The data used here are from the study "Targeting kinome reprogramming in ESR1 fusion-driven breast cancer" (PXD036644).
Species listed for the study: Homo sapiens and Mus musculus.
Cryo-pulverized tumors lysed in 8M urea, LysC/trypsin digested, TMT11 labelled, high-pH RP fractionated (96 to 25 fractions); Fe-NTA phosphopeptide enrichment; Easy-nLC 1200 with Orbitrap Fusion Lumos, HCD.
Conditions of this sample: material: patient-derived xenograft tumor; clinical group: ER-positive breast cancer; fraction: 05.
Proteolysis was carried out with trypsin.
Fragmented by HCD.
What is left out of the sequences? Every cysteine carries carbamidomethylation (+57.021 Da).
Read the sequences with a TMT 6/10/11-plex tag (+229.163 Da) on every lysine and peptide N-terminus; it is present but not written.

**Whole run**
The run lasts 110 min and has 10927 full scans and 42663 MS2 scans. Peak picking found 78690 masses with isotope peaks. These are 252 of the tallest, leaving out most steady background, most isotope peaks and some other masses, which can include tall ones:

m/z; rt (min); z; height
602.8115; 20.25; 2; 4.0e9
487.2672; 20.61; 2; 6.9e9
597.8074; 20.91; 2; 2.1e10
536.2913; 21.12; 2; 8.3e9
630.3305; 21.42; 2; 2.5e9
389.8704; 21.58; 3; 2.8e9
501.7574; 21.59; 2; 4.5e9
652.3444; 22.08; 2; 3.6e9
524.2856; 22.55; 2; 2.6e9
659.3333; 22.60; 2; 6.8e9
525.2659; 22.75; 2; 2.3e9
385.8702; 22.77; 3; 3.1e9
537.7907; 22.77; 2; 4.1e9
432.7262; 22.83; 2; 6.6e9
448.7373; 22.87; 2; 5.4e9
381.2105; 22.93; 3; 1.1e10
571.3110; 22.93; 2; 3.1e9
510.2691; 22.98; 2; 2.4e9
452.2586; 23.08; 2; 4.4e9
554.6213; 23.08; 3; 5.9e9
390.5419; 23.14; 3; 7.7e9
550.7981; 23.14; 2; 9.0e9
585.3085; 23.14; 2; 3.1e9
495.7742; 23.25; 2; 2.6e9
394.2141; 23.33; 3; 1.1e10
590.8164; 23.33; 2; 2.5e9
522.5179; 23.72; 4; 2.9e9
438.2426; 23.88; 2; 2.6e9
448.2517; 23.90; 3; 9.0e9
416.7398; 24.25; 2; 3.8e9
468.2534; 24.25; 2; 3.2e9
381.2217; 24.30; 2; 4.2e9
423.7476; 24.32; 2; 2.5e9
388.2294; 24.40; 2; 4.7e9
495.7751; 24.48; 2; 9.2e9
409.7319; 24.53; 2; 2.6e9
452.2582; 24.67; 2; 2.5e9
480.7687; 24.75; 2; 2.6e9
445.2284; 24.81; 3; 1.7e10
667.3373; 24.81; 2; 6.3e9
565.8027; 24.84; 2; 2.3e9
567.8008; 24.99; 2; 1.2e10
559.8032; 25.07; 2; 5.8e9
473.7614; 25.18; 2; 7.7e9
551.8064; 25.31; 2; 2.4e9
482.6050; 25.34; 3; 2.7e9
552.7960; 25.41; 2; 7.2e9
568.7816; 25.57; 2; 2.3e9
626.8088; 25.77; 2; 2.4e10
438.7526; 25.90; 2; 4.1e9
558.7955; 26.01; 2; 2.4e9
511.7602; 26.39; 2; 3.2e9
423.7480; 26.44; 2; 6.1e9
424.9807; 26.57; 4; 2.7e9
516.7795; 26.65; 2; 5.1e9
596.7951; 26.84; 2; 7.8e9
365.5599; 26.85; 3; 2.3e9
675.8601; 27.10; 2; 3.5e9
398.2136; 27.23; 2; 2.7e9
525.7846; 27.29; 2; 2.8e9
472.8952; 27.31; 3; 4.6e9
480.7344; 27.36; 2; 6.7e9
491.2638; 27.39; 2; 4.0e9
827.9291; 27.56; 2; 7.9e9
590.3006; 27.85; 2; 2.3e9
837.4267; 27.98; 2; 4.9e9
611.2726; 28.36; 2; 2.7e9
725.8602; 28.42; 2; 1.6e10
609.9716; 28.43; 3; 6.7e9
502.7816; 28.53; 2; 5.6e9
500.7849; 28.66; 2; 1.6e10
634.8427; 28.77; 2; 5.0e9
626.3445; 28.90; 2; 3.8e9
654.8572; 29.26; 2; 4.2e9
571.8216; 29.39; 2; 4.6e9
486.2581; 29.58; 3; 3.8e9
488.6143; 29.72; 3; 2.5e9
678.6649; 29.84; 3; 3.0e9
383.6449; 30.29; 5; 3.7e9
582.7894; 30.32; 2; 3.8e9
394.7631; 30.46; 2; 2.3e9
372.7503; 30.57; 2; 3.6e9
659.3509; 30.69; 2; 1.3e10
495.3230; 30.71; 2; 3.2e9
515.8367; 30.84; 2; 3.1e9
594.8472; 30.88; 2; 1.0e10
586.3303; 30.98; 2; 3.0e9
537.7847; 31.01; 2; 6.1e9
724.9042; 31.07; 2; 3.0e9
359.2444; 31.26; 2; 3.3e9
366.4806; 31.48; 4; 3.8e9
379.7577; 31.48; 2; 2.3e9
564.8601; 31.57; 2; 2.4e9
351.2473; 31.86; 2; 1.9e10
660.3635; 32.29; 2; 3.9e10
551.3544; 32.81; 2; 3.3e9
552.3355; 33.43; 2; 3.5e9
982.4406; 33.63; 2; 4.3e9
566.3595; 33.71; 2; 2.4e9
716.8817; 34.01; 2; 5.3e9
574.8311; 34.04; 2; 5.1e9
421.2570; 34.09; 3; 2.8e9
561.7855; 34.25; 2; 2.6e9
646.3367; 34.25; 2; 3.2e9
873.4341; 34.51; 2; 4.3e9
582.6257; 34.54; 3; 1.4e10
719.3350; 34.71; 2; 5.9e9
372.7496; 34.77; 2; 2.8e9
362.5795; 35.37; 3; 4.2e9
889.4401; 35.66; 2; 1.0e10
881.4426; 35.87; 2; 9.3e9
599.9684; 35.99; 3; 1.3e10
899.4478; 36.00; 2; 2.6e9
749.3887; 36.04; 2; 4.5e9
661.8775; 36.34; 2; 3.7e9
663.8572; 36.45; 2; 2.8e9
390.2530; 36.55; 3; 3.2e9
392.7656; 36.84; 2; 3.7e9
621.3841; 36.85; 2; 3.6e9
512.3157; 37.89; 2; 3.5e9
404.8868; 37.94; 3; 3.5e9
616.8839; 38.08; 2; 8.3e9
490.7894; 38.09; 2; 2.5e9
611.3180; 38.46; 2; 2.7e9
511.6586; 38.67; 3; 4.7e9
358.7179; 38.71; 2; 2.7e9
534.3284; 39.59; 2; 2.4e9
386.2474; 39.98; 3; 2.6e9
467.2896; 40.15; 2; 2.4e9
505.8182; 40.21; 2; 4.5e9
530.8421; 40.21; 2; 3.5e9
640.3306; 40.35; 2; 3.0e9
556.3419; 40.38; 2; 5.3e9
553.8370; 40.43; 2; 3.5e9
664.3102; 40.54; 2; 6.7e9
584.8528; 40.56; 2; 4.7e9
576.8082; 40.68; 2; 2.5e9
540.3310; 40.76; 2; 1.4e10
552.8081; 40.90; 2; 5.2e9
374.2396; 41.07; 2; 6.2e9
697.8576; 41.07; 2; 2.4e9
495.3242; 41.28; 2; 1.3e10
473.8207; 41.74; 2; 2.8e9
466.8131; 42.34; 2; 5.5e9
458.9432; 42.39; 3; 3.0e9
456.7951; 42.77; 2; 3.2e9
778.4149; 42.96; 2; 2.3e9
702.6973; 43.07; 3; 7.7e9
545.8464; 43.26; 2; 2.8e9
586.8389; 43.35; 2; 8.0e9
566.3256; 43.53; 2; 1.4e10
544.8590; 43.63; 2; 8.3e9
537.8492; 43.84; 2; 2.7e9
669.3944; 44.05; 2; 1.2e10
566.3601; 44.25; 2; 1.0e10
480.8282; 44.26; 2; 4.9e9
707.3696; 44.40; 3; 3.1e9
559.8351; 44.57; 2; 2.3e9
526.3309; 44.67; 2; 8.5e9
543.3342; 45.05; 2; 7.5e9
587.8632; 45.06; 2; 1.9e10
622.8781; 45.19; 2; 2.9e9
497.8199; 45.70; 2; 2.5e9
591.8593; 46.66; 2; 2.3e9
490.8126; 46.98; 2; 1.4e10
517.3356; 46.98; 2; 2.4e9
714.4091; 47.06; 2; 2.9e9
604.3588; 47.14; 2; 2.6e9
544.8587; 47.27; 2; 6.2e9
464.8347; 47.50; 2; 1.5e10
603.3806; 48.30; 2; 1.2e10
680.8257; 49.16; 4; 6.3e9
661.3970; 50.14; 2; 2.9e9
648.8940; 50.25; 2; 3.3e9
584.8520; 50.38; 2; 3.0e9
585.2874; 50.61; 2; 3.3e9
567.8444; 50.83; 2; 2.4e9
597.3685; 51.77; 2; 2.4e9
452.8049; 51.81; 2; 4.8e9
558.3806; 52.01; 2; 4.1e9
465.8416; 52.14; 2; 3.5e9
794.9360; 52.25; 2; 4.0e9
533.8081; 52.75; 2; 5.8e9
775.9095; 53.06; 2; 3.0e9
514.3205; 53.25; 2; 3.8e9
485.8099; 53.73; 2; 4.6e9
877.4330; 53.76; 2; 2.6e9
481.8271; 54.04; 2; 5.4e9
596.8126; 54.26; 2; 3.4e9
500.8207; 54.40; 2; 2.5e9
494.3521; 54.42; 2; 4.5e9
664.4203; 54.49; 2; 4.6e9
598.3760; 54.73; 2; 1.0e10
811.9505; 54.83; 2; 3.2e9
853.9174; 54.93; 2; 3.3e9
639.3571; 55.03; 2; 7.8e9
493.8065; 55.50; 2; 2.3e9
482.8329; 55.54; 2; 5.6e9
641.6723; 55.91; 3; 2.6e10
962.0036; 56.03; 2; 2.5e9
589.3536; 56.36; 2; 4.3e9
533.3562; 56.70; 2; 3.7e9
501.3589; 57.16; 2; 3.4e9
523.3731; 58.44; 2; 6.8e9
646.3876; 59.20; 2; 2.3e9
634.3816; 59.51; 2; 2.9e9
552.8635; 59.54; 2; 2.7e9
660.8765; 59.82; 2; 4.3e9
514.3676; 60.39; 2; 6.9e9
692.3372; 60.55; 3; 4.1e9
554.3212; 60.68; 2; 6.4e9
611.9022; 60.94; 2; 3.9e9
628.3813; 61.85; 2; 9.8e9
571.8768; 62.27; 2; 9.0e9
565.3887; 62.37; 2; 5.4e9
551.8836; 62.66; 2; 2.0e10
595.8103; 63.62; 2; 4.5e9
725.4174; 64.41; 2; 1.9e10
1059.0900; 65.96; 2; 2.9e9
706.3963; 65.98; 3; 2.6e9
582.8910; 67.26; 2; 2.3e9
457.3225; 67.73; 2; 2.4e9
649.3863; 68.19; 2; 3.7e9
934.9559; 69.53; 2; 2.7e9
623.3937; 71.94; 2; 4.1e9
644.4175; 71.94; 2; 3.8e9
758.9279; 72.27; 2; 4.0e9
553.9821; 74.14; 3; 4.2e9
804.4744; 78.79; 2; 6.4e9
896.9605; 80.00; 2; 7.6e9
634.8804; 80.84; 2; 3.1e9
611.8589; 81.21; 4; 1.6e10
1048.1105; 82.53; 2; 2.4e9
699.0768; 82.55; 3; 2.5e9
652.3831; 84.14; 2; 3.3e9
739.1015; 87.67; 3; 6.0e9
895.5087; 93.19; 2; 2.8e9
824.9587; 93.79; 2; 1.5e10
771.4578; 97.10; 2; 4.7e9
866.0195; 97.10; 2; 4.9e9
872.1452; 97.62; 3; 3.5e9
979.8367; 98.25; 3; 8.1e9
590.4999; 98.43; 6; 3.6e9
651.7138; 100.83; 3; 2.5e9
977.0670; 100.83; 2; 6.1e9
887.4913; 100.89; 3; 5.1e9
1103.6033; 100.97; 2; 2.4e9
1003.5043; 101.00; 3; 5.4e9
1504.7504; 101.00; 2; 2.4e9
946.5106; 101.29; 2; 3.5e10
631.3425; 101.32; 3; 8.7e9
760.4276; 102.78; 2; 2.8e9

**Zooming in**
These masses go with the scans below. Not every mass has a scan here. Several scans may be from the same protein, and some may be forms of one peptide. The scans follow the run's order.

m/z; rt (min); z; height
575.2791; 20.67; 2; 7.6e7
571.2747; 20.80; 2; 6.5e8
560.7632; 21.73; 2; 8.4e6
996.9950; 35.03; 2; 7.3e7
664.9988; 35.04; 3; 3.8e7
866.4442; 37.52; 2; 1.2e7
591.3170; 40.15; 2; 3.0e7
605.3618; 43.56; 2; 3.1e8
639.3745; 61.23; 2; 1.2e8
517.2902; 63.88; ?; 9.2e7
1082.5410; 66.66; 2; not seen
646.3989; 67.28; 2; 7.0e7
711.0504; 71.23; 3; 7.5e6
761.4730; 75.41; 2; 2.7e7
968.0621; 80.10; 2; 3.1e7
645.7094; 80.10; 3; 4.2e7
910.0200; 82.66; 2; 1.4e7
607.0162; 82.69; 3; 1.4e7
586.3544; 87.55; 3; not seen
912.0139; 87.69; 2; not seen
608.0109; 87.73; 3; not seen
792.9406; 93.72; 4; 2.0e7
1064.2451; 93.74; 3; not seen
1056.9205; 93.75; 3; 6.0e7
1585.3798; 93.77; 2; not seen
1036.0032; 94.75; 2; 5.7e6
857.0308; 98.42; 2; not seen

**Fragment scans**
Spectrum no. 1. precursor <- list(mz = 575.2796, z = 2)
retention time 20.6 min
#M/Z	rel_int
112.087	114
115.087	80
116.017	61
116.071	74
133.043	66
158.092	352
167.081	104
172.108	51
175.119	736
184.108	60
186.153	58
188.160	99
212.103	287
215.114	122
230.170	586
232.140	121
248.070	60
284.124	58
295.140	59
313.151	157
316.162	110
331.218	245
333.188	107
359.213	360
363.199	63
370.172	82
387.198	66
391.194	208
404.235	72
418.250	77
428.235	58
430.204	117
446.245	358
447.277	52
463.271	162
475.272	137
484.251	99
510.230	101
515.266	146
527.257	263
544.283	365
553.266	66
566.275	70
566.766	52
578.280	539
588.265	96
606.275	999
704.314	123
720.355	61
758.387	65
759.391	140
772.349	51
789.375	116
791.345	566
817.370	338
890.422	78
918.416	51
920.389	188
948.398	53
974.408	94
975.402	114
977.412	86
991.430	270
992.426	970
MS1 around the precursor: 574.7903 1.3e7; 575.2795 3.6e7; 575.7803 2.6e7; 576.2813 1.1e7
Peptide candidates:
1) ESCPNTGR | very strong, 99%
Explained peaks: 606.275 [b3]; 175.119 [y1]; 230.170 [cleaved tag]; 791.345 [y7]; 578.280 [a3]; 544.283 [y5]; 359.213 [b1]; 446.245 [b2]; 158.092 [y1-NH3]; 817.370 [b5]; 212.103 [internal PN]; 527.257 [y5-NH3]; 331.218 [a1]; 313.151 [internal PNT]; 704.314 [y6]; 215.114 [y2-NH3]; 232.140 [y2]; 430.204 [y4-NH3]; 789.375 [a5]; 112.087 [R-NH3 immonium]; 316.162 [y3-NH3]; 333.188 [y3]; 588.265 [b3-H2O]; 370.172 [internal PNTG]; 890.422 [a6]; 418.250 [a2]; 566.275 [prec-H2O^2]; 133.043 [C(cam) immonium]; 248.070 [internal SC]; 184.108 [internal PN-CO]; 295.140 [internal PNT-H2O]; 428.235 [b2-H2O]; 566.766 [prec-NH3^2]; 918.416 [b6]

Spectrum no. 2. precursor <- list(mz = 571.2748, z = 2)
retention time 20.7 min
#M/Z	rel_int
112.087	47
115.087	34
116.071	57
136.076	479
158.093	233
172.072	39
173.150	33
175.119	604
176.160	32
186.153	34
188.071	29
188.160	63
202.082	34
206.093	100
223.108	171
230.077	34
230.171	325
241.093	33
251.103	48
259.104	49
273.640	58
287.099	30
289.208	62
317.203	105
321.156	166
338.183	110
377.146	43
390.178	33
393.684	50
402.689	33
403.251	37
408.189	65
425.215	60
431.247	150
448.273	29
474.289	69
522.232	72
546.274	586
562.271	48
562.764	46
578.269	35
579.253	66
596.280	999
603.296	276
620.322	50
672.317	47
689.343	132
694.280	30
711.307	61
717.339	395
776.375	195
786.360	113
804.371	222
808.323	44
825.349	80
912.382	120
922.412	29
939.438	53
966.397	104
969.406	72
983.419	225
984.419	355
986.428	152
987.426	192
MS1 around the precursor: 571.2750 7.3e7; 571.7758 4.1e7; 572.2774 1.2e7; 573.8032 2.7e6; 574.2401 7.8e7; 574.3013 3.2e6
Peptide candidates:
1) SNDGNSYR | very strong, 99%
Explained peaks: 596.280 [y5]; 175.119 [y1]; 546.274 [b3]; 136.076 [Y immonium]; 717.339 [b5]; 230.171 [cleaved tag]; 603.296 [b4]; 158.093 [y1-NH3]; 804.371 [b6]; 776.375 [a6]; 223.108 [internal SY-CO]; 321.156 [y2-NH3]; 431.247 [b2]; 689.343 [a5]; 786.360 [b6-H2O]; 338.183 [y2]; 317.203 [b1]; 825.349 [y7]; 522.232 [y4-NH3]; 579.253 [y5-NH3]; 408.189 [y3-NH3]; 289.208 [a1]; 711.307 [y6]; 425.215 [y3]; 259.104 [internal GNS]; 251.103 [internal SY]; 562.271 [prec-H2O^2]; 112.087 [R-NH3 immonium]; 562.764 [prec-NH3^2]; 808.323 [y7-NH3]; 172.072 [internal GN]; 403.251 [a2]; 578.269 [y5-H2O]; 230.077 [internal ND]; 202.082 [internal NS]; 241.093 [internal GNS-H2O]; 694.280 [y6-NH3]; 287.099 [internal NDG]

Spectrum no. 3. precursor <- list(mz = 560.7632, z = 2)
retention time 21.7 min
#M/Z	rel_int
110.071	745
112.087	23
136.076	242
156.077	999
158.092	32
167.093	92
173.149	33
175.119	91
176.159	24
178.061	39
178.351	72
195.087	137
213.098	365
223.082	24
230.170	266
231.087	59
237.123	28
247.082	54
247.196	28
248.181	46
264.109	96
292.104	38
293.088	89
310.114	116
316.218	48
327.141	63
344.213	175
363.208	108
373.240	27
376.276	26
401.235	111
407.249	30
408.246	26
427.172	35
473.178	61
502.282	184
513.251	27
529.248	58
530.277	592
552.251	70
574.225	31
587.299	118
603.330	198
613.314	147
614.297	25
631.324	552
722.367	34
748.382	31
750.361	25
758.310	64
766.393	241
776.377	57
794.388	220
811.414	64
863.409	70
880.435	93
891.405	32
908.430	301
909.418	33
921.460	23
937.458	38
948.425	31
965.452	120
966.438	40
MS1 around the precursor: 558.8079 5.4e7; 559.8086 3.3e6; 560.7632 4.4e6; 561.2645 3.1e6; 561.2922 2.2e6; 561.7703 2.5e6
Peptide candidates:
1) NGETYNGH | very strong, 99%
Explained peaks: 156.077 [y1]; 110.071 [H immonium]; 530.277 [b3]; 631.324 [b4]; 213.098 [y2]; 908.430 [b6]; 230.170 [cleaved tag]; 136.076 [Y immonium]; 766.393 [a5]; 794.388 [b5]; 603.330 [a4]; 502.282 [a3]; 344.213 [b1]; 613.314 [b4-H2O]; 195.087 [y2-H2O]; 965.452 [b7]; 310.114 [y3-NH3]; 401.235 [b2]; 880.435 [a6]; 552.251 [prec-NH3^2]; 327.141 [y3]; 473.178 [y4-NH3]; 776.377 [b5-H2O]; 316.218 [a1]; 937.458 [a7]; 891.405 [b6-NH3]; 574.225 [y5-NH3]; 948.425 [b7-NH3]; 513.251 [b3-NH3]; 373.240 [a2]; 614.297 [b4-NH3]

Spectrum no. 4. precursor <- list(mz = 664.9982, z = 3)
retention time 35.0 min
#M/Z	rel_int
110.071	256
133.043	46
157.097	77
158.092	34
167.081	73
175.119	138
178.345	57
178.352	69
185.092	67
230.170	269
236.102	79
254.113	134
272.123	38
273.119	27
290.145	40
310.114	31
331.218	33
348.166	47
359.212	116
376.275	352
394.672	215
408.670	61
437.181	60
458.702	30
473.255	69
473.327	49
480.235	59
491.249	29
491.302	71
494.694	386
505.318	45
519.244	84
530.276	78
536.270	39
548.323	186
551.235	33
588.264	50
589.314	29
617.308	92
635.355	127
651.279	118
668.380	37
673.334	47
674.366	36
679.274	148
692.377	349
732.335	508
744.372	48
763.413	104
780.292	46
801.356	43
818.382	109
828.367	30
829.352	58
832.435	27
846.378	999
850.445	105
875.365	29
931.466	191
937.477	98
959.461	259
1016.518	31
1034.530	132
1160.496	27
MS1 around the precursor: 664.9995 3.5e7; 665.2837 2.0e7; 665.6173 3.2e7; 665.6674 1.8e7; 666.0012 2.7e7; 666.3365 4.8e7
Peptide candidates:
1) ENGSDNLPSSAGSGDK | very strong, 99%
Explained peaks: 846.378 [b6]; 732.335 [b5]; 376.275 [y1]; 692.377 [y5]; 230.170 [cleaved tag]; 959.461 [b7]; 931.466 [a7]; 548.323 [y3]; 254.113 [internal PSS-H2O]; 1034.530 [y9]; 635.355 [y4]; 359.212 [b1]; 818.382 [a6]; 850.445 [y7]; 763.413 [y6]; 937.477 [y8]; 617.308 [b4]; 530.276 [b3]; 157.097 [internal PS-CO]; 167.081 [internal PS-H2O]; 491.302 [y2]; 473.255 [b2]; 185.092 [internal PS]; 829.352 [b6-NH3]; 272.123 [internal PSS]; 674.366 [y5-H2O]; 331.218 [a1]; 1016.518 [y9-H2O]; 828.367 [b6-H2O]; 589.314 [a4]; 832.435 [y7-H2O]; 273.119 [internal AGSG]

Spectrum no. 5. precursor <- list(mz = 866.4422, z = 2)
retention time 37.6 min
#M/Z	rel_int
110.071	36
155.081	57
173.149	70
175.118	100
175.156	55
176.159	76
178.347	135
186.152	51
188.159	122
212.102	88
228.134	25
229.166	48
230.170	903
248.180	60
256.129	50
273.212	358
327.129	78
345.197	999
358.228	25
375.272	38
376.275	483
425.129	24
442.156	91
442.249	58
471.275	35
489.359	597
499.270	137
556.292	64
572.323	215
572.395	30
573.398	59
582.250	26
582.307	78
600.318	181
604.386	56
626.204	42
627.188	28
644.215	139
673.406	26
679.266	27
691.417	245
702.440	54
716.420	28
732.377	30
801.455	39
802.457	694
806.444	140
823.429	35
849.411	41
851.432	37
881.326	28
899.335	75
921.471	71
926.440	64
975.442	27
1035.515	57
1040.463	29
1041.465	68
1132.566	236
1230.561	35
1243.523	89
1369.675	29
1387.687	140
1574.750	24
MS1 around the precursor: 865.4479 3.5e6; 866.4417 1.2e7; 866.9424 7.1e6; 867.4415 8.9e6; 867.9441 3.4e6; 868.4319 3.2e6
Peptide candidates:
1) DPGTPNDDSDIK | very strong, 99%
Explained peaks: 345.197 [b1]; 230.170 [cleaved tag]; 489.359 [y2]; 376.275 [y1]; 691.417 [y4]; 1132.566 [y8]; 572.323 [a4]; 600.318 [b4]; 1387.687 [y11]; 806.444 [y5]; 644.215 [internal PNDDSD]; 499.270 [b3]; 442.156 [internal PNDD]; 1243.523 [b10]; 212.102 [internal PN]; 327.129 [internal PND]; 582.307 [b4-H2O]; 921.471 [y6]; 1041.465 [b8]; 926.440 [b7]; 442.249 [b2]; 155.081 [internal PG]; 1035.515 [y7]; 604.386 [y3]; 256.129 [internal PGT]; 471.275 [a3]; 1369.675 [y11-H2O]; 673.406 [y4-H2O]; 582.250 [internal PGTPND]

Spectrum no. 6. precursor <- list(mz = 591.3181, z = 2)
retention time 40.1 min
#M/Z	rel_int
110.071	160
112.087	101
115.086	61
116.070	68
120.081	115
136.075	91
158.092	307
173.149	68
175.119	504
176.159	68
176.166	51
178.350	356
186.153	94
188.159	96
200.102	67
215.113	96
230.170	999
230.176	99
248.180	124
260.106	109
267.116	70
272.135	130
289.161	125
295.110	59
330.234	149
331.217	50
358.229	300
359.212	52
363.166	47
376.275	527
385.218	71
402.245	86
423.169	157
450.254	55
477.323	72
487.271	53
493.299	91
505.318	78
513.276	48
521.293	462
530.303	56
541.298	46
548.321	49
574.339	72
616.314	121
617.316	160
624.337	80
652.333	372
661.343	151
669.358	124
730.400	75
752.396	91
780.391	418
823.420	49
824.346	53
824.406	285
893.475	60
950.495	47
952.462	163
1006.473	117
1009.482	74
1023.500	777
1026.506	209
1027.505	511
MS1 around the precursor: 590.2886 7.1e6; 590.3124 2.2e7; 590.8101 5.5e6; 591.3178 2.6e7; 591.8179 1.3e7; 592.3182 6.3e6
Peptide candidates:
1) QYMQLGGR | very strong, 99%
Explained peaks: 230.170 [cleaved tag]; 175.119 [y1]; 521.293 [b2]; 780.391 [b4]; 652.333 [b3]; 158.092 [y1-NH3]; 358.229 [b1]; 824.406 [y7]; 423.169 [internal YMQ]; 661.343 [y6]; 330.234 [a1]; 272.135 [y3-NH3]; 289.161 [y3]; 112.087 [R-NH3 immonium]; 215.113 [y2-NH3]; 136.075 [Y immonium]; 493.299 [a2]; 752.396 [a4]; 402.245 [y4]; 624.337 [a3]; 385.218 [y4-NH3]; 893.475 [b5]; 530.303 [y5]; 513.276 [y5-NH3]; 950.495 [b6]

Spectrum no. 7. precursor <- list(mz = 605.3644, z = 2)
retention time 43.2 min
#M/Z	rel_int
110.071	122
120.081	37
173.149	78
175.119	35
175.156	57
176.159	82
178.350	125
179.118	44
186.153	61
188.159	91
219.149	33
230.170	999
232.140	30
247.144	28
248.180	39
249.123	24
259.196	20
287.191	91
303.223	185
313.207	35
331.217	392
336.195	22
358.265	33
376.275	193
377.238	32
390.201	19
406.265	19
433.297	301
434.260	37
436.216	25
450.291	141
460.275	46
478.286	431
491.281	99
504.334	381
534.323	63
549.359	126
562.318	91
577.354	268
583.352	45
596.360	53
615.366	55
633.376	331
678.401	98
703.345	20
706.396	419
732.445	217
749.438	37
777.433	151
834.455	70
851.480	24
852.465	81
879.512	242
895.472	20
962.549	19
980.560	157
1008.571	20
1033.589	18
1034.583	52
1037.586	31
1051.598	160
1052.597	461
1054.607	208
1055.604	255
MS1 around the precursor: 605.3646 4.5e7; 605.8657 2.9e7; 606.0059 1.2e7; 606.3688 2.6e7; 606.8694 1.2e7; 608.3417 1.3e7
Peptide candidates:
1) TFVEAGK | very strong, 99%
Explained peaks: 230.170 [cleaved tag]; 478.286 [b2]; 706.396 [b4]; 331.217 [b1]; 504.334 [y3]; 633.376 [y4]; 433.297 [y2]; 577.354 [b3]; 879.512 [y6]; 732.445 [y5]; 376.275 [y1]; 303.223 [a1]; 777.433 [b5]; 450.291 [a2]; 549.359 [a3]; 678.401 [a4]; 834.455 [b6]; 615.366 [y4-H2O]; 596.360 [prec-H2O^2]; 460.275 [b2-H2O]; 749.438 [a5]; 120.081 [F immonium]; 219.149 [internal FV-CO]; 358.265 [y1-H2O]; 247.144 [internal FV]

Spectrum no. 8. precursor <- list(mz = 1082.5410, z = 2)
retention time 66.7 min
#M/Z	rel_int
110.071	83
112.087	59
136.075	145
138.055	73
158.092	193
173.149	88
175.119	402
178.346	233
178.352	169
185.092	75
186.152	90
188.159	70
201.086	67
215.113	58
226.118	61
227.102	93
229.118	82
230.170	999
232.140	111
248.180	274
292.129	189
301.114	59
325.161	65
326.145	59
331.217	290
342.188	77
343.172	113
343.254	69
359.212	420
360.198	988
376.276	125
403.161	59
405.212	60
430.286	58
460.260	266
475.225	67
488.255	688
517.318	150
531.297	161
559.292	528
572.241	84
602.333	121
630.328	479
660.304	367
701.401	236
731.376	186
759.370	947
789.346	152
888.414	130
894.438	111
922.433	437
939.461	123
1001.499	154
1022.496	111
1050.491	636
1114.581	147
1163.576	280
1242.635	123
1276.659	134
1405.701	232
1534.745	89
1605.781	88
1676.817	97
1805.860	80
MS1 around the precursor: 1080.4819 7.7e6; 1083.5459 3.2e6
Peptide candidates:
1) EEAAEYQLLVEANDQGR | very strong, 99%
Explained peaks: 230.170 [cleaved tag]; 360.198 [y3]; 759.370 [b5]; 488.255 [b2]; 1050.491 [b7]; 559.292 [b3]; 630.328 [b4]; 922.433 [b6]; 359.212 [b1]; 175.119 [y1]; 660.304 [y6]; 331.217 [a1]; 1163.576 [b8]; 460.260 [a2]; 1405.701 [y12]; 158.092 [y1-NH3]; 292.129 [internal YQ]; 731.376 [a5]; 531.297 [a3]; 1001.499 [y9]; 789.346 [y7]; 1114.581 [y10]; 136.075 [Y immonium]; 1276.659 [b9]; 888.414 [y8]; 1242.635 [y11]; 602.333 [a4]; 343.172 [y3-NH3]; 232.140 [y2]; 894.438 [a6]; 1022.496 [a7]; 1676.817 [y15]; 1534.745 [y13]; 1605.781 [y14]; 572.241 [y5-NH3]; 229.118 [internal VE]; 1805.860 [y16]; 342.188 [y3-H2O]; 475.225 [y4]; 201.086 [internal EA]; 405.212 [internal YQL]; 112.087 [R-NH3 immonium]; 301.114 [internal AND]; 215.113 [y2-NH3]

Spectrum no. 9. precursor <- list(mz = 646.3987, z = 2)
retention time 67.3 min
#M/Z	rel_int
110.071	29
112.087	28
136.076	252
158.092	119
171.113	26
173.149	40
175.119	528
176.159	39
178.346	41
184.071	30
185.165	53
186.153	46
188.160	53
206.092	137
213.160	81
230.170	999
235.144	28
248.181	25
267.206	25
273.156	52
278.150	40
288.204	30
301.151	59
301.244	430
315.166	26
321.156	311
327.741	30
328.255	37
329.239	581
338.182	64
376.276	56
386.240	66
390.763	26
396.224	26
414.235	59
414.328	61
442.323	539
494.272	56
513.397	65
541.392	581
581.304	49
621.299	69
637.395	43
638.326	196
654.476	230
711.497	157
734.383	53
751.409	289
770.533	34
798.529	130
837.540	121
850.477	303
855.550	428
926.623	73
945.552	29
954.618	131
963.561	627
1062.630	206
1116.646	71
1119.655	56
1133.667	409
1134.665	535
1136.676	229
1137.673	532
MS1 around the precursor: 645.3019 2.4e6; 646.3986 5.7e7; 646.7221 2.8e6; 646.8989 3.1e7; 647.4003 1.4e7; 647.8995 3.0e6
Peptide candidates:
1) VLVLGSGVYR | very strong, 99%
Explained peaks: 230.170 [cleaved tag]; 963.561 [y9]; 329.239 [b1]; 541.392 [b3]; 442.323 [b2]; 175.119 [y1]; 301.244 [a1]; 855.550 [b7]; 321.156 [y2-NH3]; 850.477 [y8]; 751.409 [y7]; 136.076 [Y immonium]; 654.476 [b4]; 638.326 [y6]; 711.497 [b5]; 954.618 [b8]; 798.529 [b6]; 837.540 [b7-H2O]; 158.092 [y1-NH3]; 213.160 [internal LV]; 926.623 [a8]; 621.299 [y6-NH3]; 513.397 [a3]; 338.182 [y2]; 414.328 [a2]; 301.151 [internal GSGV]; 494.272 [y4]; 185.165 [internal LV-CO]; 734.383 [y7-NH3]; 581.304 [y5]; 637.395 [prec-H2O^2]; 770.533 [a6]; 945.552 [y9-H2O]; 112.087 [R-NH3 immonium]; 171.113 [internal LG]; 315.166 [internal LGSG]

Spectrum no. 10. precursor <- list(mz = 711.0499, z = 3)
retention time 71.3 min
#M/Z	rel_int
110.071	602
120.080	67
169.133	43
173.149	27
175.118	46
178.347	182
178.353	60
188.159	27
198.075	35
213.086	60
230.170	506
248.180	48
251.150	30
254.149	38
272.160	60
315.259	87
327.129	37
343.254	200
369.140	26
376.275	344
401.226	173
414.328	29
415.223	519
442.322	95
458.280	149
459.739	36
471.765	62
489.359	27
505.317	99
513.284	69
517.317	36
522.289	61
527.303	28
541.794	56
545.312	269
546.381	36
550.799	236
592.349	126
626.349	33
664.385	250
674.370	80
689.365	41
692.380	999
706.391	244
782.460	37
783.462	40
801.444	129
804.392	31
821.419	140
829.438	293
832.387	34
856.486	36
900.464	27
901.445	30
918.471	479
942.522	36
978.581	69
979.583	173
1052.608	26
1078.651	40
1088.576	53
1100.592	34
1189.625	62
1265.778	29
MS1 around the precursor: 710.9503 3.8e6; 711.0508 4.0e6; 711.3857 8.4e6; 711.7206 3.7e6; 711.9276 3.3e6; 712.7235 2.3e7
Peptide candidates:
1) IDSFHITGLPDNSEK | very strong, 99%
Explained peaks: 692.380 [b4]; 110.071 [H immonium]; 415.223 [b5^2]; 230.170 [cleaved tag]; 918.471 [y6]; 376.275 [y1]; 829.438 [b5]; 545.312 [b3]; 664.385 [a4]; 706.391 [y4]; 550.799 [b8^2]; 343.254 [b1]; 458.280 [b2]; 821.419 [y5]; 801.444 [a5]; 592.349 [y3]; 505.317 [y2]; 315.259 [a1]; 674.370 [b4-H2O]; 513.284 [b7-H2O^2]; 120.080 [F immonium]; 471.765 [b6^2]; 1189.625 [y9]; 522.289 [b7^2]; 213.086 [internal PD]; 272.160 [internal ITG]; 541.794 [b8-H2O^2]; 1088.576 [y8]; 689.365 [y4-NH3]; 254.149 [internal ITG-H2O]; 327.129 [internal PDN]; 459.739 [y6^2]; 517.317 [a3]; 942.522 [b6]; 1100.592 [b8]; 804.392 [y5-NH3]; 901.445 [y6-NH3]; 251.150 [internal HI]; 527.303 [b3-H2O]; 900.464 [y6-H2O]

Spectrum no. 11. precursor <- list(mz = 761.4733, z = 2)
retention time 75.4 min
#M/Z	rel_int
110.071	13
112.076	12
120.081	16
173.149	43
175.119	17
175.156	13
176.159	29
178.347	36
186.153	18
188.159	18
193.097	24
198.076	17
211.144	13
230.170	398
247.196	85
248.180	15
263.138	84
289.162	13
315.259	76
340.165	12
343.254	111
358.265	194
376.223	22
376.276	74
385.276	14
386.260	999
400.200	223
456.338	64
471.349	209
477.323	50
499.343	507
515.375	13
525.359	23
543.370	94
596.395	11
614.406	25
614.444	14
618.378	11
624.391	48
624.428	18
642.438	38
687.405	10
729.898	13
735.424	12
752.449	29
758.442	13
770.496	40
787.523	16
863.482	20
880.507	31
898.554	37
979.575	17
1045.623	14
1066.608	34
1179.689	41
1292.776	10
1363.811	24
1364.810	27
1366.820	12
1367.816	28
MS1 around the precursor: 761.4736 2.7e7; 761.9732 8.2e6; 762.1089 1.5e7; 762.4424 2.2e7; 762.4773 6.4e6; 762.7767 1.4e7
Peptide candidates:
1) ILSVQQFTK | very strong, 99%
Explained peaks: 230.170 [cleaved tag]; 358.265 [y1-H2O]; 343.254 [b1]; 543.370 [b3]; 315.259 [a1]; 376.276 [y1]; 456.338 [b2]; 477.323 [y2]; 624.391 [y3]; 1179.689 [y8]; 770.496 [b5]; 642.438 [b4]; 898.554 [b6]; 1066.608 [y7]; 880.507 [y5]; 752.449 [y4]; 525.359 [b3-H2O]; 863.482 [y5-NH3]; 624.428 [b4-H2O]; 979.575 [y6]; 120.081 [F immonium]; 1045.623 [b7]; 614.444 [a4]; 515.375 [a3]; 735.424 [y4-NH3]

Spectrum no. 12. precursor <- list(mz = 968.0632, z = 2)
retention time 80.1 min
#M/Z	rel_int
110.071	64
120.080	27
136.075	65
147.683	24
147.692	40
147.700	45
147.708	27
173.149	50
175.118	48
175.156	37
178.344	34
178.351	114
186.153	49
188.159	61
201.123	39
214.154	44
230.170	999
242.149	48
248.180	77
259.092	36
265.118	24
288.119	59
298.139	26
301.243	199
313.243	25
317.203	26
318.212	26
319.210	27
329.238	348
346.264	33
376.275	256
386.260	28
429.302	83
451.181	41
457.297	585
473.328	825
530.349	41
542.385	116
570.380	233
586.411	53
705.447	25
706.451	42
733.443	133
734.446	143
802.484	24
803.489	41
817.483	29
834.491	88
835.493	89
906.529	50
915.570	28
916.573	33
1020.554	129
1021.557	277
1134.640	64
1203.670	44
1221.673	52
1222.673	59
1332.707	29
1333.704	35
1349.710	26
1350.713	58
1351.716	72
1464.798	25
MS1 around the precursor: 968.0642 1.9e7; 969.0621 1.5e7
Peptide candidates:
1) VQIYTADISEIPK | very strong, 99%
Explained peaks: 230.170 [cleaved tag]; 473.328 [y2]; 457.297 [b2]; 329.238 [b1]; 376.275 [y1]; 570.380 [b3]; 301.243 [a1]; 733.443 [b4]; 1020.554 [b7]; 542.385 [a3]; 835.493 [b5 M+1]; 834.491 [b5]; 429.302 [a2]; 136.075 [Y immonium]; 288.119 [internal TAD]; 586.411 [y3]; 242.149 [internal QI]; 214.154 [internal QI-CO]; 451.181 [internal YTAD]; 201.123 [internal IS]; 915.570 [y6]; 1349.710 [b10]; 705.447 [a4]; 265.118 [internal YT]; 802.484 [y5]

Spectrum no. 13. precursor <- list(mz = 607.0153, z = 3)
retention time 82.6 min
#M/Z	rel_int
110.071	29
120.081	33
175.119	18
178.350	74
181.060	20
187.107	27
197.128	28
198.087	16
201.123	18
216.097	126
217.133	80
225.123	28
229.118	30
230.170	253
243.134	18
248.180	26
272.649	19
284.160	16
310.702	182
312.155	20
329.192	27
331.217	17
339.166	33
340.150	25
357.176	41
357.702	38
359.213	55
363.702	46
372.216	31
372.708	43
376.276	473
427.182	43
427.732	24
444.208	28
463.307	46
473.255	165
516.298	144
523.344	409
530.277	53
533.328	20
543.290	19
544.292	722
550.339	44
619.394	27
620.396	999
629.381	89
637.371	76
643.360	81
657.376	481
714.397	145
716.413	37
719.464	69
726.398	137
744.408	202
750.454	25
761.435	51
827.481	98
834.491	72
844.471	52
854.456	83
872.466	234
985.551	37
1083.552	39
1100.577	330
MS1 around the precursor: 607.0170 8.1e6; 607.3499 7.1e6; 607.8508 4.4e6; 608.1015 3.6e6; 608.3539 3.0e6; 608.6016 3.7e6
Peptide candidates:
1) ENALSQLDVPFK | very strong, 99%
Explained peaks: 620.396 [y3]; 544.292 [b3]; 657.376 [b4]; 376.276 [y1]; 523.344 [y2]; 1100.577 [b8]; 230.170 [cleaved tag]; 872.466 [b6]; 744.408 [b5]; 310.702 [y3^2]; 473.255 [b2]; 516.298 [a3]; 726.398 [b5-H2O]; 216.097 [internal SQ]; 629.381 [a4]; 854.456 [b6-H2O]; 834.491 [y5]; 719.464 [y4]; 359.213 [b1]; 844.471 [a6]; 357.176 [internal QLD]; 1083.552 [b8-NH3]; 985.551 [b7]; 716.413 [a5]; 120.081 [F immonium]; 229.118 [internal LD]; 197.128 [internal VP]; 444.208 [internal SQLD]; 312.155 [internal DVP]; 201.123 [internal LS]; 331.217 [a1]; 198.087 [internal SQ-H2O]

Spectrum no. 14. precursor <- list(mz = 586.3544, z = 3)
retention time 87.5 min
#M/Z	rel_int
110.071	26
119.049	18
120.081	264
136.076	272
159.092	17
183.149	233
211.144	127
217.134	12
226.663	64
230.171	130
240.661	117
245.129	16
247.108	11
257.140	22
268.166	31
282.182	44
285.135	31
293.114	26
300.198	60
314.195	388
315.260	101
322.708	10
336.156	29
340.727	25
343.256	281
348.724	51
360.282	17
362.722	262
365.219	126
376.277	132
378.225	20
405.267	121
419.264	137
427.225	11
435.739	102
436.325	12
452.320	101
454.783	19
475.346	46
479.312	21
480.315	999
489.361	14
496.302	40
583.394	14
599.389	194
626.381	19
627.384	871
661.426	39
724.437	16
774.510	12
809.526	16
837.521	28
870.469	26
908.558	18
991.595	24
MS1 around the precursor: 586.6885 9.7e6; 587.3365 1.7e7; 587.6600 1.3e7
Peptide candidates:
1) LHFQDIIWVK | very strong, 99%
Explained peaks: 480.315 [b2]; 627.384 [b3]; 314.195 [b3^2]; 343.256 [b1]; 120.081 [F immonium]; 599.389 [a3]; 376.277 [y1]; 230.171 [cleaved tag]; 240.661 [b2^2]; 435.739 [b5^2]; 315.260 [a1]; 452.320 [a2]; 475.346 [y2]; 661.426 [y3]; 285.135 [internal HF]; 110.071 [H immonium]; 870.469 [b5]; 257.140 [internal HF-CO]; 378.225 [b4^2]; 159.092 [W immonium]; 774.510 [y4]; 427.225 [b5-NH3^2]

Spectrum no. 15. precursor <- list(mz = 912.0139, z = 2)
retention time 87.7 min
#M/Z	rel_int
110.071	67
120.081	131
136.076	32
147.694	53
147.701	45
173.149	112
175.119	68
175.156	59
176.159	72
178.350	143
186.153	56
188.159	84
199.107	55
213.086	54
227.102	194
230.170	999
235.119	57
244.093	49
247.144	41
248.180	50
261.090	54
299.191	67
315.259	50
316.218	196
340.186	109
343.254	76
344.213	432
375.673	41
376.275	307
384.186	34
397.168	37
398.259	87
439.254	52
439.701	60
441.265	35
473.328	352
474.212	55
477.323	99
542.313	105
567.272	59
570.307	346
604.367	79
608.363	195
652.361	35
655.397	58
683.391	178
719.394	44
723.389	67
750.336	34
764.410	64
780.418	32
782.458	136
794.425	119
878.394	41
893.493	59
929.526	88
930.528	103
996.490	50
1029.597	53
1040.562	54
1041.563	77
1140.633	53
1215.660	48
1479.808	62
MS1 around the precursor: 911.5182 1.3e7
Peptide candidates:
1) NPEIVFVADMTK as its M+1 isotope | very strong, 99%
Explained peaks: 230.170 [cleaved tag]; 344.213 [b1]; 570.307 [b3]; 376.275 [y1]; 316.218 [a1]; 608.363 [y3]; 683.391 [b4]; 782.458 [b5]; 120.081 [F immonium]; 794.425 [y5]; 340.186 [internal PEI]; 542.313 [a3]; 930.528 [b6 M+1]; 477.323 [y2]; 929.526 [b6]; 1041.563 [y7 M+1]; 723.389 [y4]; 893.493 [y6]; 655.397 [a4]; 1040.562 [y7]; 439.254 [internal PEIV]; 441.265 [b2]

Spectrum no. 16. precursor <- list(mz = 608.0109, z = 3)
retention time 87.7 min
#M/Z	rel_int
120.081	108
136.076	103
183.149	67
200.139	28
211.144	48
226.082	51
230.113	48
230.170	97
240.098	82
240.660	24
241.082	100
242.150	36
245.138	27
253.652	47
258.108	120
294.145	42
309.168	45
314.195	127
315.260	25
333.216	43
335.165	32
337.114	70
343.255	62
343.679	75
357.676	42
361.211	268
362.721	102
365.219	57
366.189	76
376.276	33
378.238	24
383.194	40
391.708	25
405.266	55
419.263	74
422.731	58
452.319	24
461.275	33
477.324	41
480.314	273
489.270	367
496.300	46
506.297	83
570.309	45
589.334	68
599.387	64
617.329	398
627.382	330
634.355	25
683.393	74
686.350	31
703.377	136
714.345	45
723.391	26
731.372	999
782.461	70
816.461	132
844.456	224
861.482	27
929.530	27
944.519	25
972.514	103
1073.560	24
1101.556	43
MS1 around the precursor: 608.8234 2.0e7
Peptide candidates:
1) NPEIVFVADMTK | strong, 90%
Explained peaks: 120.081 [F immonium]; 230.170 [cleaved tag]; 683.393 [b4]; 782.461 [b5]; 570.309 [b3]; 477.324 [y2]; 376.276 [y1]; 929.530 [b6]; 723.391 [y4]

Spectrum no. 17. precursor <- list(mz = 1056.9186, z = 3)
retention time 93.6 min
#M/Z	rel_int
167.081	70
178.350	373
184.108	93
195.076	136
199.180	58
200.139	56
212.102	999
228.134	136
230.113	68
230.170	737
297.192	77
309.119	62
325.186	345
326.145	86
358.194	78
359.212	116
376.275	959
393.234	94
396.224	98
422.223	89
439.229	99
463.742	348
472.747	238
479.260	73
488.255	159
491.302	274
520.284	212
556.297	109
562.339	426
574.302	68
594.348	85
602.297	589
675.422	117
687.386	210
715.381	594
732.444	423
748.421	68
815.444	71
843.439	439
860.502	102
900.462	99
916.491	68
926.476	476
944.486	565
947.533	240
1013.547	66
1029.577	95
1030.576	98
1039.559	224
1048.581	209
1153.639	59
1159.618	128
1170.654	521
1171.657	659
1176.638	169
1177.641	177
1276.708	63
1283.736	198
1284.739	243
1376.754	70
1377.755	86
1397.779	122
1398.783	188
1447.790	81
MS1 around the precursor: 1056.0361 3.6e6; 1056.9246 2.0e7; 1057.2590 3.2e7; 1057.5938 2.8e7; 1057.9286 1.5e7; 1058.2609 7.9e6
Peptide candidates:
1) EENIQTLLINPNIATVQTSQGLADK | very strong, 99%
Explained peaks: 212.102 [internal NP]; 376.275 [y1]; 230.170 [cleaved tag]; 1171.657 [b8 M+1]; 715.381 [b4]; 602.297 [b3]; 944.486 [b6]; 1170.654 [b8]; 926.476 [b6-H2O]; 843.439 [b5]; 562.339 [y3]; 732.444 [y5]; 325.186 [internal INP]; 491.302 [y2]; 1284.739 [b9 M+1]; 947.533 [y7]; 1039.559 [b7-H2O]; 687.386 [a4]; 1048.581 [y8]; 1283.736 [b9]; 1398.783 [b10 M+1]; 1177.641 [y9 M+1]; 1176.638 [y9]; 488.255 [b2]; 228.134 [internal NI]; 1159.618 [y9-NH3]; 1397.779 [b10]; 675.422 [y4]; 359.212 [b1]; 860.502 [y6]; 439.229 [internal INPN]; 1030.576 [y8-H2O]; 396.224 [internal PNIA]; 184.108 [internal NP-CO]; 1377.755 [y11 M+1]; 326.145 [internal NPN]; 1447.790 [y12]; 815.444 [a5]; 1376.754 [y11]; 574.302 [a3]; 916.491 [a6]; 230.113 [internal QT]; 200.139 [internal NI-CO]

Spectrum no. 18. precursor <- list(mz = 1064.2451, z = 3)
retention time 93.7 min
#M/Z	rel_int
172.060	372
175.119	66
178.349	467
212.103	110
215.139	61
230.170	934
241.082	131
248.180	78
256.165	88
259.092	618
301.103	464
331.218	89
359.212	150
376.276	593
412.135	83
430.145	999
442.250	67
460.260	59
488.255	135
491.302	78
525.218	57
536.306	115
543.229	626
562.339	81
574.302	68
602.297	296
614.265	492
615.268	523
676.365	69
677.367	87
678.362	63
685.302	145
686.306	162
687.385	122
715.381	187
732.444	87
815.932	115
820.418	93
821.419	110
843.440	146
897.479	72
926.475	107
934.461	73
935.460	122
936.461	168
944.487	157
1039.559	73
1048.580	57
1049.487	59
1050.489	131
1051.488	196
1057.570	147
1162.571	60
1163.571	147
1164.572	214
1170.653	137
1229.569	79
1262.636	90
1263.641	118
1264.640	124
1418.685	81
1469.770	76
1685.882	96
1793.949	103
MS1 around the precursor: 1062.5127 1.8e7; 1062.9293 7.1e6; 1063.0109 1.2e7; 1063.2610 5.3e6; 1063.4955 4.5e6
Peptide candidates: no confident match

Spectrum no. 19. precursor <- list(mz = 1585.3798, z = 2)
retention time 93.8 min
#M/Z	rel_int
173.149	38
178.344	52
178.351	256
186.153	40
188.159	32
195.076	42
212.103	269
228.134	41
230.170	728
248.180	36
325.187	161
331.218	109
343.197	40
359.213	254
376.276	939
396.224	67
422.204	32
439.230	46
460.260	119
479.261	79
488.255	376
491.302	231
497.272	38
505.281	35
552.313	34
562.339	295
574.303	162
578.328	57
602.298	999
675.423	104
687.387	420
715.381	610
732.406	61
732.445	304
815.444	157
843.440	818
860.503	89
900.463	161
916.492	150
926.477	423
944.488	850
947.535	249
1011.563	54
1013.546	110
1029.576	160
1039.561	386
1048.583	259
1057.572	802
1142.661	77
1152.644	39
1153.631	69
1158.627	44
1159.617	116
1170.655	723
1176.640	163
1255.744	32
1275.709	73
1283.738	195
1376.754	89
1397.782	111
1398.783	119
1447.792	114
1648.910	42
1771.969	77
Peptide candidates:
1) EENIQTLLINPNIATVQTSQGLADK as its M+1 isotope | very strong, 99%
Explained peaks: 602.298 [b3]; 376.276 [y1]; 944.488 [b6]; 843.440 [b5]; 1057.572 [b7]; 230.170 [cleaved tag]; 1170.655 [b8]; 715.381 [b4]; 926.477 [b6-H2O]; 687.387 [a4]; 1039.561 [b7-H2O]; 488.255 [b2]; 732.445 [y5]; 562.339 [y3]; 212.103 [internal NP]; 1048.583 [y8]; 359.213 [b1]; 947.535 [y7]; 491.302 [y2]; 1283.738 [b9]; 1176.640 [y9]; 574.303 [a3]; 325.187 [internal INP]; 1029.576 [a7]; 815.444 [a5]; 916.492 [a6]; 1398.783 [b10 M+1]; 460.260 [a2]; 1159.617 [y9-NH3]; 1447.792 [y12]; 1397.782 [b10]; 331.218 [a1]; 675.423 [y4]; 860.503 [y6]; 1376.754 [y11]; 1771.969 [y15]; 1142.661 [a8]; 1275.709 [y10]; 1153.631 [b8-NH3]; 396.224 [internal PNIA]; 439.230 [internal INPN]; 1158.627 [y9-H2O]; 228.134 [internal NI]; 343.197 [internal IQT]; 1152.644 [b8-H2O]; 497.272 [internal PNIAT]; 1255.744 [a9]

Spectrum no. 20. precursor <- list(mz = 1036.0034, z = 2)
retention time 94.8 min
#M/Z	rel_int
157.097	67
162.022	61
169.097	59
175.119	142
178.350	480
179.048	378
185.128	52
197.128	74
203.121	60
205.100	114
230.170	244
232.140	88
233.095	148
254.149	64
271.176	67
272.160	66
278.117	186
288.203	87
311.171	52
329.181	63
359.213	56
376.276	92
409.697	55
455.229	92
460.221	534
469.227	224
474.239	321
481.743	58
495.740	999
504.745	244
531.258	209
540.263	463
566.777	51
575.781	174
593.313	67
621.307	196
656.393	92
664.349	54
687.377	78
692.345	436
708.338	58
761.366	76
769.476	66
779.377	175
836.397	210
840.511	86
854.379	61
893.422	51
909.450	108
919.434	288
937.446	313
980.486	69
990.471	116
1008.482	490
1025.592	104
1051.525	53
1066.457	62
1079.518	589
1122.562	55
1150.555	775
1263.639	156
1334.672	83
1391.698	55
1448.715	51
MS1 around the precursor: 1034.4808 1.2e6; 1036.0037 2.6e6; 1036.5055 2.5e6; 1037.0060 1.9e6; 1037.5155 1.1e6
Peptide candidates:
1) EDFASGTAAALAGGITMVC | very strong, 99%
Explained peaks: 1150.555 [b10]; 1079.518 [b9]; 1008.482 [b8]; 692.345 [b4]; 179.048 [y1]; 474.239 [b2]; 937.446 [b7]; 919.434 [b7-H2O]; 230.170 [cleaved tag]; 836.397 [b6]; 621.307 [b3]; 278.117 [y2]; 779.377 [b5]; 1263.639 [b11]; 233.095 [internal TM]; 990.471 [b8-H2O]; 205.100 [internal TM-CO]; 909.450 [a7]; 1334.672 [b12]; 761.366 [b5-H2O]; 980.486 [a8]; 593.313 [a3]; 272.160 [internal GIT]; 254.149 [internal GIT-H2O]; 329.181 [internal GGIT]; 359.213 [b1]; 1122.562 [a10]; 1391.698 [b13]; 664.349 [a4]; 1051.525 [a9]; 185.128 [internal AL]; 1448.715 [b14]

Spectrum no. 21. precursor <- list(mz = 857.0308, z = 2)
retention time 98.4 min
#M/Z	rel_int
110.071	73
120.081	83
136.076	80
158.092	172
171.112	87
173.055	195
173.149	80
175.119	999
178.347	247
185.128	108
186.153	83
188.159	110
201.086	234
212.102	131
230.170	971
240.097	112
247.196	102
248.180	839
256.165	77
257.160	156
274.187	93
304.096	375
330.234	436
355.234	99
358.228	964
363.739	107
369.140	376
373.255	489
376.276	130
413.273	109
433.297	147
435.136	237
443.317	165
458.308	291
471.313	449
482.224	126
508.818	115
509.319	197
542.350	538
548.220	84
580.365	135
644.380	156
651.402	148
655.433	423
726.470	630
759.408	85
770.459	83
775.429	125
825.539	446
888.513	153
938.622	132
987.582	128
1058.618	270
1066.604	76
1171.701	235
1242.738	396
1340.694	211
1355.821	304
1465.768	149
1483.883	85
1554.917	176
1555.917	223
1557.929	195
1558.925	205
Peptide candidates:
1) QIALAVLSTELAVR | strong, 90%
Explained peaks: 175.119 [y1]; 230.170 [cleaved tag]; 358.228 [b1]; 726.470 [b5]; 542.350 [b3]; 471.313 [b2]; 825.539 [b6]; 330.234 [a1]; 655.433 [b4]; 1242.738 [y12]; 1355.821 [y13]; 458.308 [y4]; 1058.618 [y10]; 1171.701 [y11]; 158.092 [y1-NH3]; 443.317 [a2]; 257.160 [y2-NH3]; 888.513 [y8]; 938.622 [b7]; 987.582 [y9]; 775.429 [y7]; 185.128 [internal IA]; 355.234 [internal ALAV]; 274.187 [y2]; 171.112 [internal AV]; 256.165 [internal ALA]

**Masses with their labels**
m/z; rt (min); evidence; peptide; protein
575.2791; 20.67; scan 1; ESCPNTGR; NSD2
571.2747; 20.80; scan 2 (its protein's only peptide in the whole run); SNDGNSYR; NDUFA10 (rests on one peptide)
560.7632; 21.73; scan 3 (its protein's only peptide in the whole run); NGETYNGH; LSM4 (rests on one peptide)
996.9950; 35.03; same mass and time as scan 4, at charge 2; ENGSDNLPSSAGSGDK; TPD52L2 (or a close relative)
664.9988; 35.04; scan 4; ENGSDNLPSSAGSGDK; TPD52L2 (or a close relative)
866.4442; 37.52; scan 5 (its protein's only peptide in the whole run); DPGTPNDDSDIK; BCL9 (rests on one peptide)
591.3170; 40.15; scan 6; QYMQLGGR; SURF4
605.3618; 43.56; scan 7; TFVEAGK; BCCIP
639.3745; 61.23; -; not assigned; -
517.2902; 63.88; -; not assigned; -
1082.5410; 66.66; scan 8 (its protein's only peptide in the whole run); EEAAEYQLLVEANDQGR; CELSR1 (rests on one peptide)
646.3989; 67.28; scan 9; VLVLGSGVYR; CAD
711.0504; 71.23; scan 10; IDSFHITGLPDNSEK; VPS13A
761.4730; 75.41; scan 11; ILSVQQFTK; CAD
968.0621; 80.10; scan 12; VQIYTADISEIPK; NSD2
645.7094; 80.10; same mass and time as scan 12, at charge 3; VQIYTADISEIPK; NSD2
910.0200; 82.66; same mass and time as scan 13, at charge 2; ENALSQLDVPFK; VPS13A
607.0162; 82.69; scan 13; ENALSQLDVPFK; VPS13A
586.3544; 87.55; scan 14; LHFQDIIWVK; NSD2
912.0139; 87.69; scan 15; NPEIVFVADMTK as its M+1 isotope; VPS13A
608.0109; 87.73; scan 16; NPEIVFVADMTK; VPS13A
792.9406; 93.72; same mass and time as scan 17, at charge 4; EENIQTLLINPNIATVQTSQGLADK; CAD
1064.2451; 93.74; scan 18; not assigned; -
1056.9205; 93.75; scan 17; EENIQTLLINPNIATVQTSQGLADK; CAD
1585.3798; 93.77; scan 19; EENIQTLLINPNIATVQTSQGLADK as its M+1 isotope; CAD
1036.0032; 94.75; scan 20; EDFASGTAAALAGGITMVC; CAD
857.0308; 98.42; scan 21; QIALAVLSTELAVR; CAD

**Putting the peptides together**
- Scans 1, 12 and 14: 3 peptides of Histone-lysine N-methyltransferase NSD2 (NSD2, O96028). These scans cover residues 205-212, 878-887 and 1003-1015 of its 1365 residues.
- Scans 9, 11, 17, 19, 20 and 21: 5 peptides of Multifunctional protein CAD (CAD, P27708). These scans cover residues 425-449, 875-888, 935-944, 1483-1501 and 1926-1934 of its 2225 residues.
- Scans 10, 13, 15 and 16: 3 peptides of Intermembrane lipid transfer protein VPS13A (VPS13A, Q96RL7). These scans cover residues 45-56, 537-551 and 1560-1571 of its 3174 residues.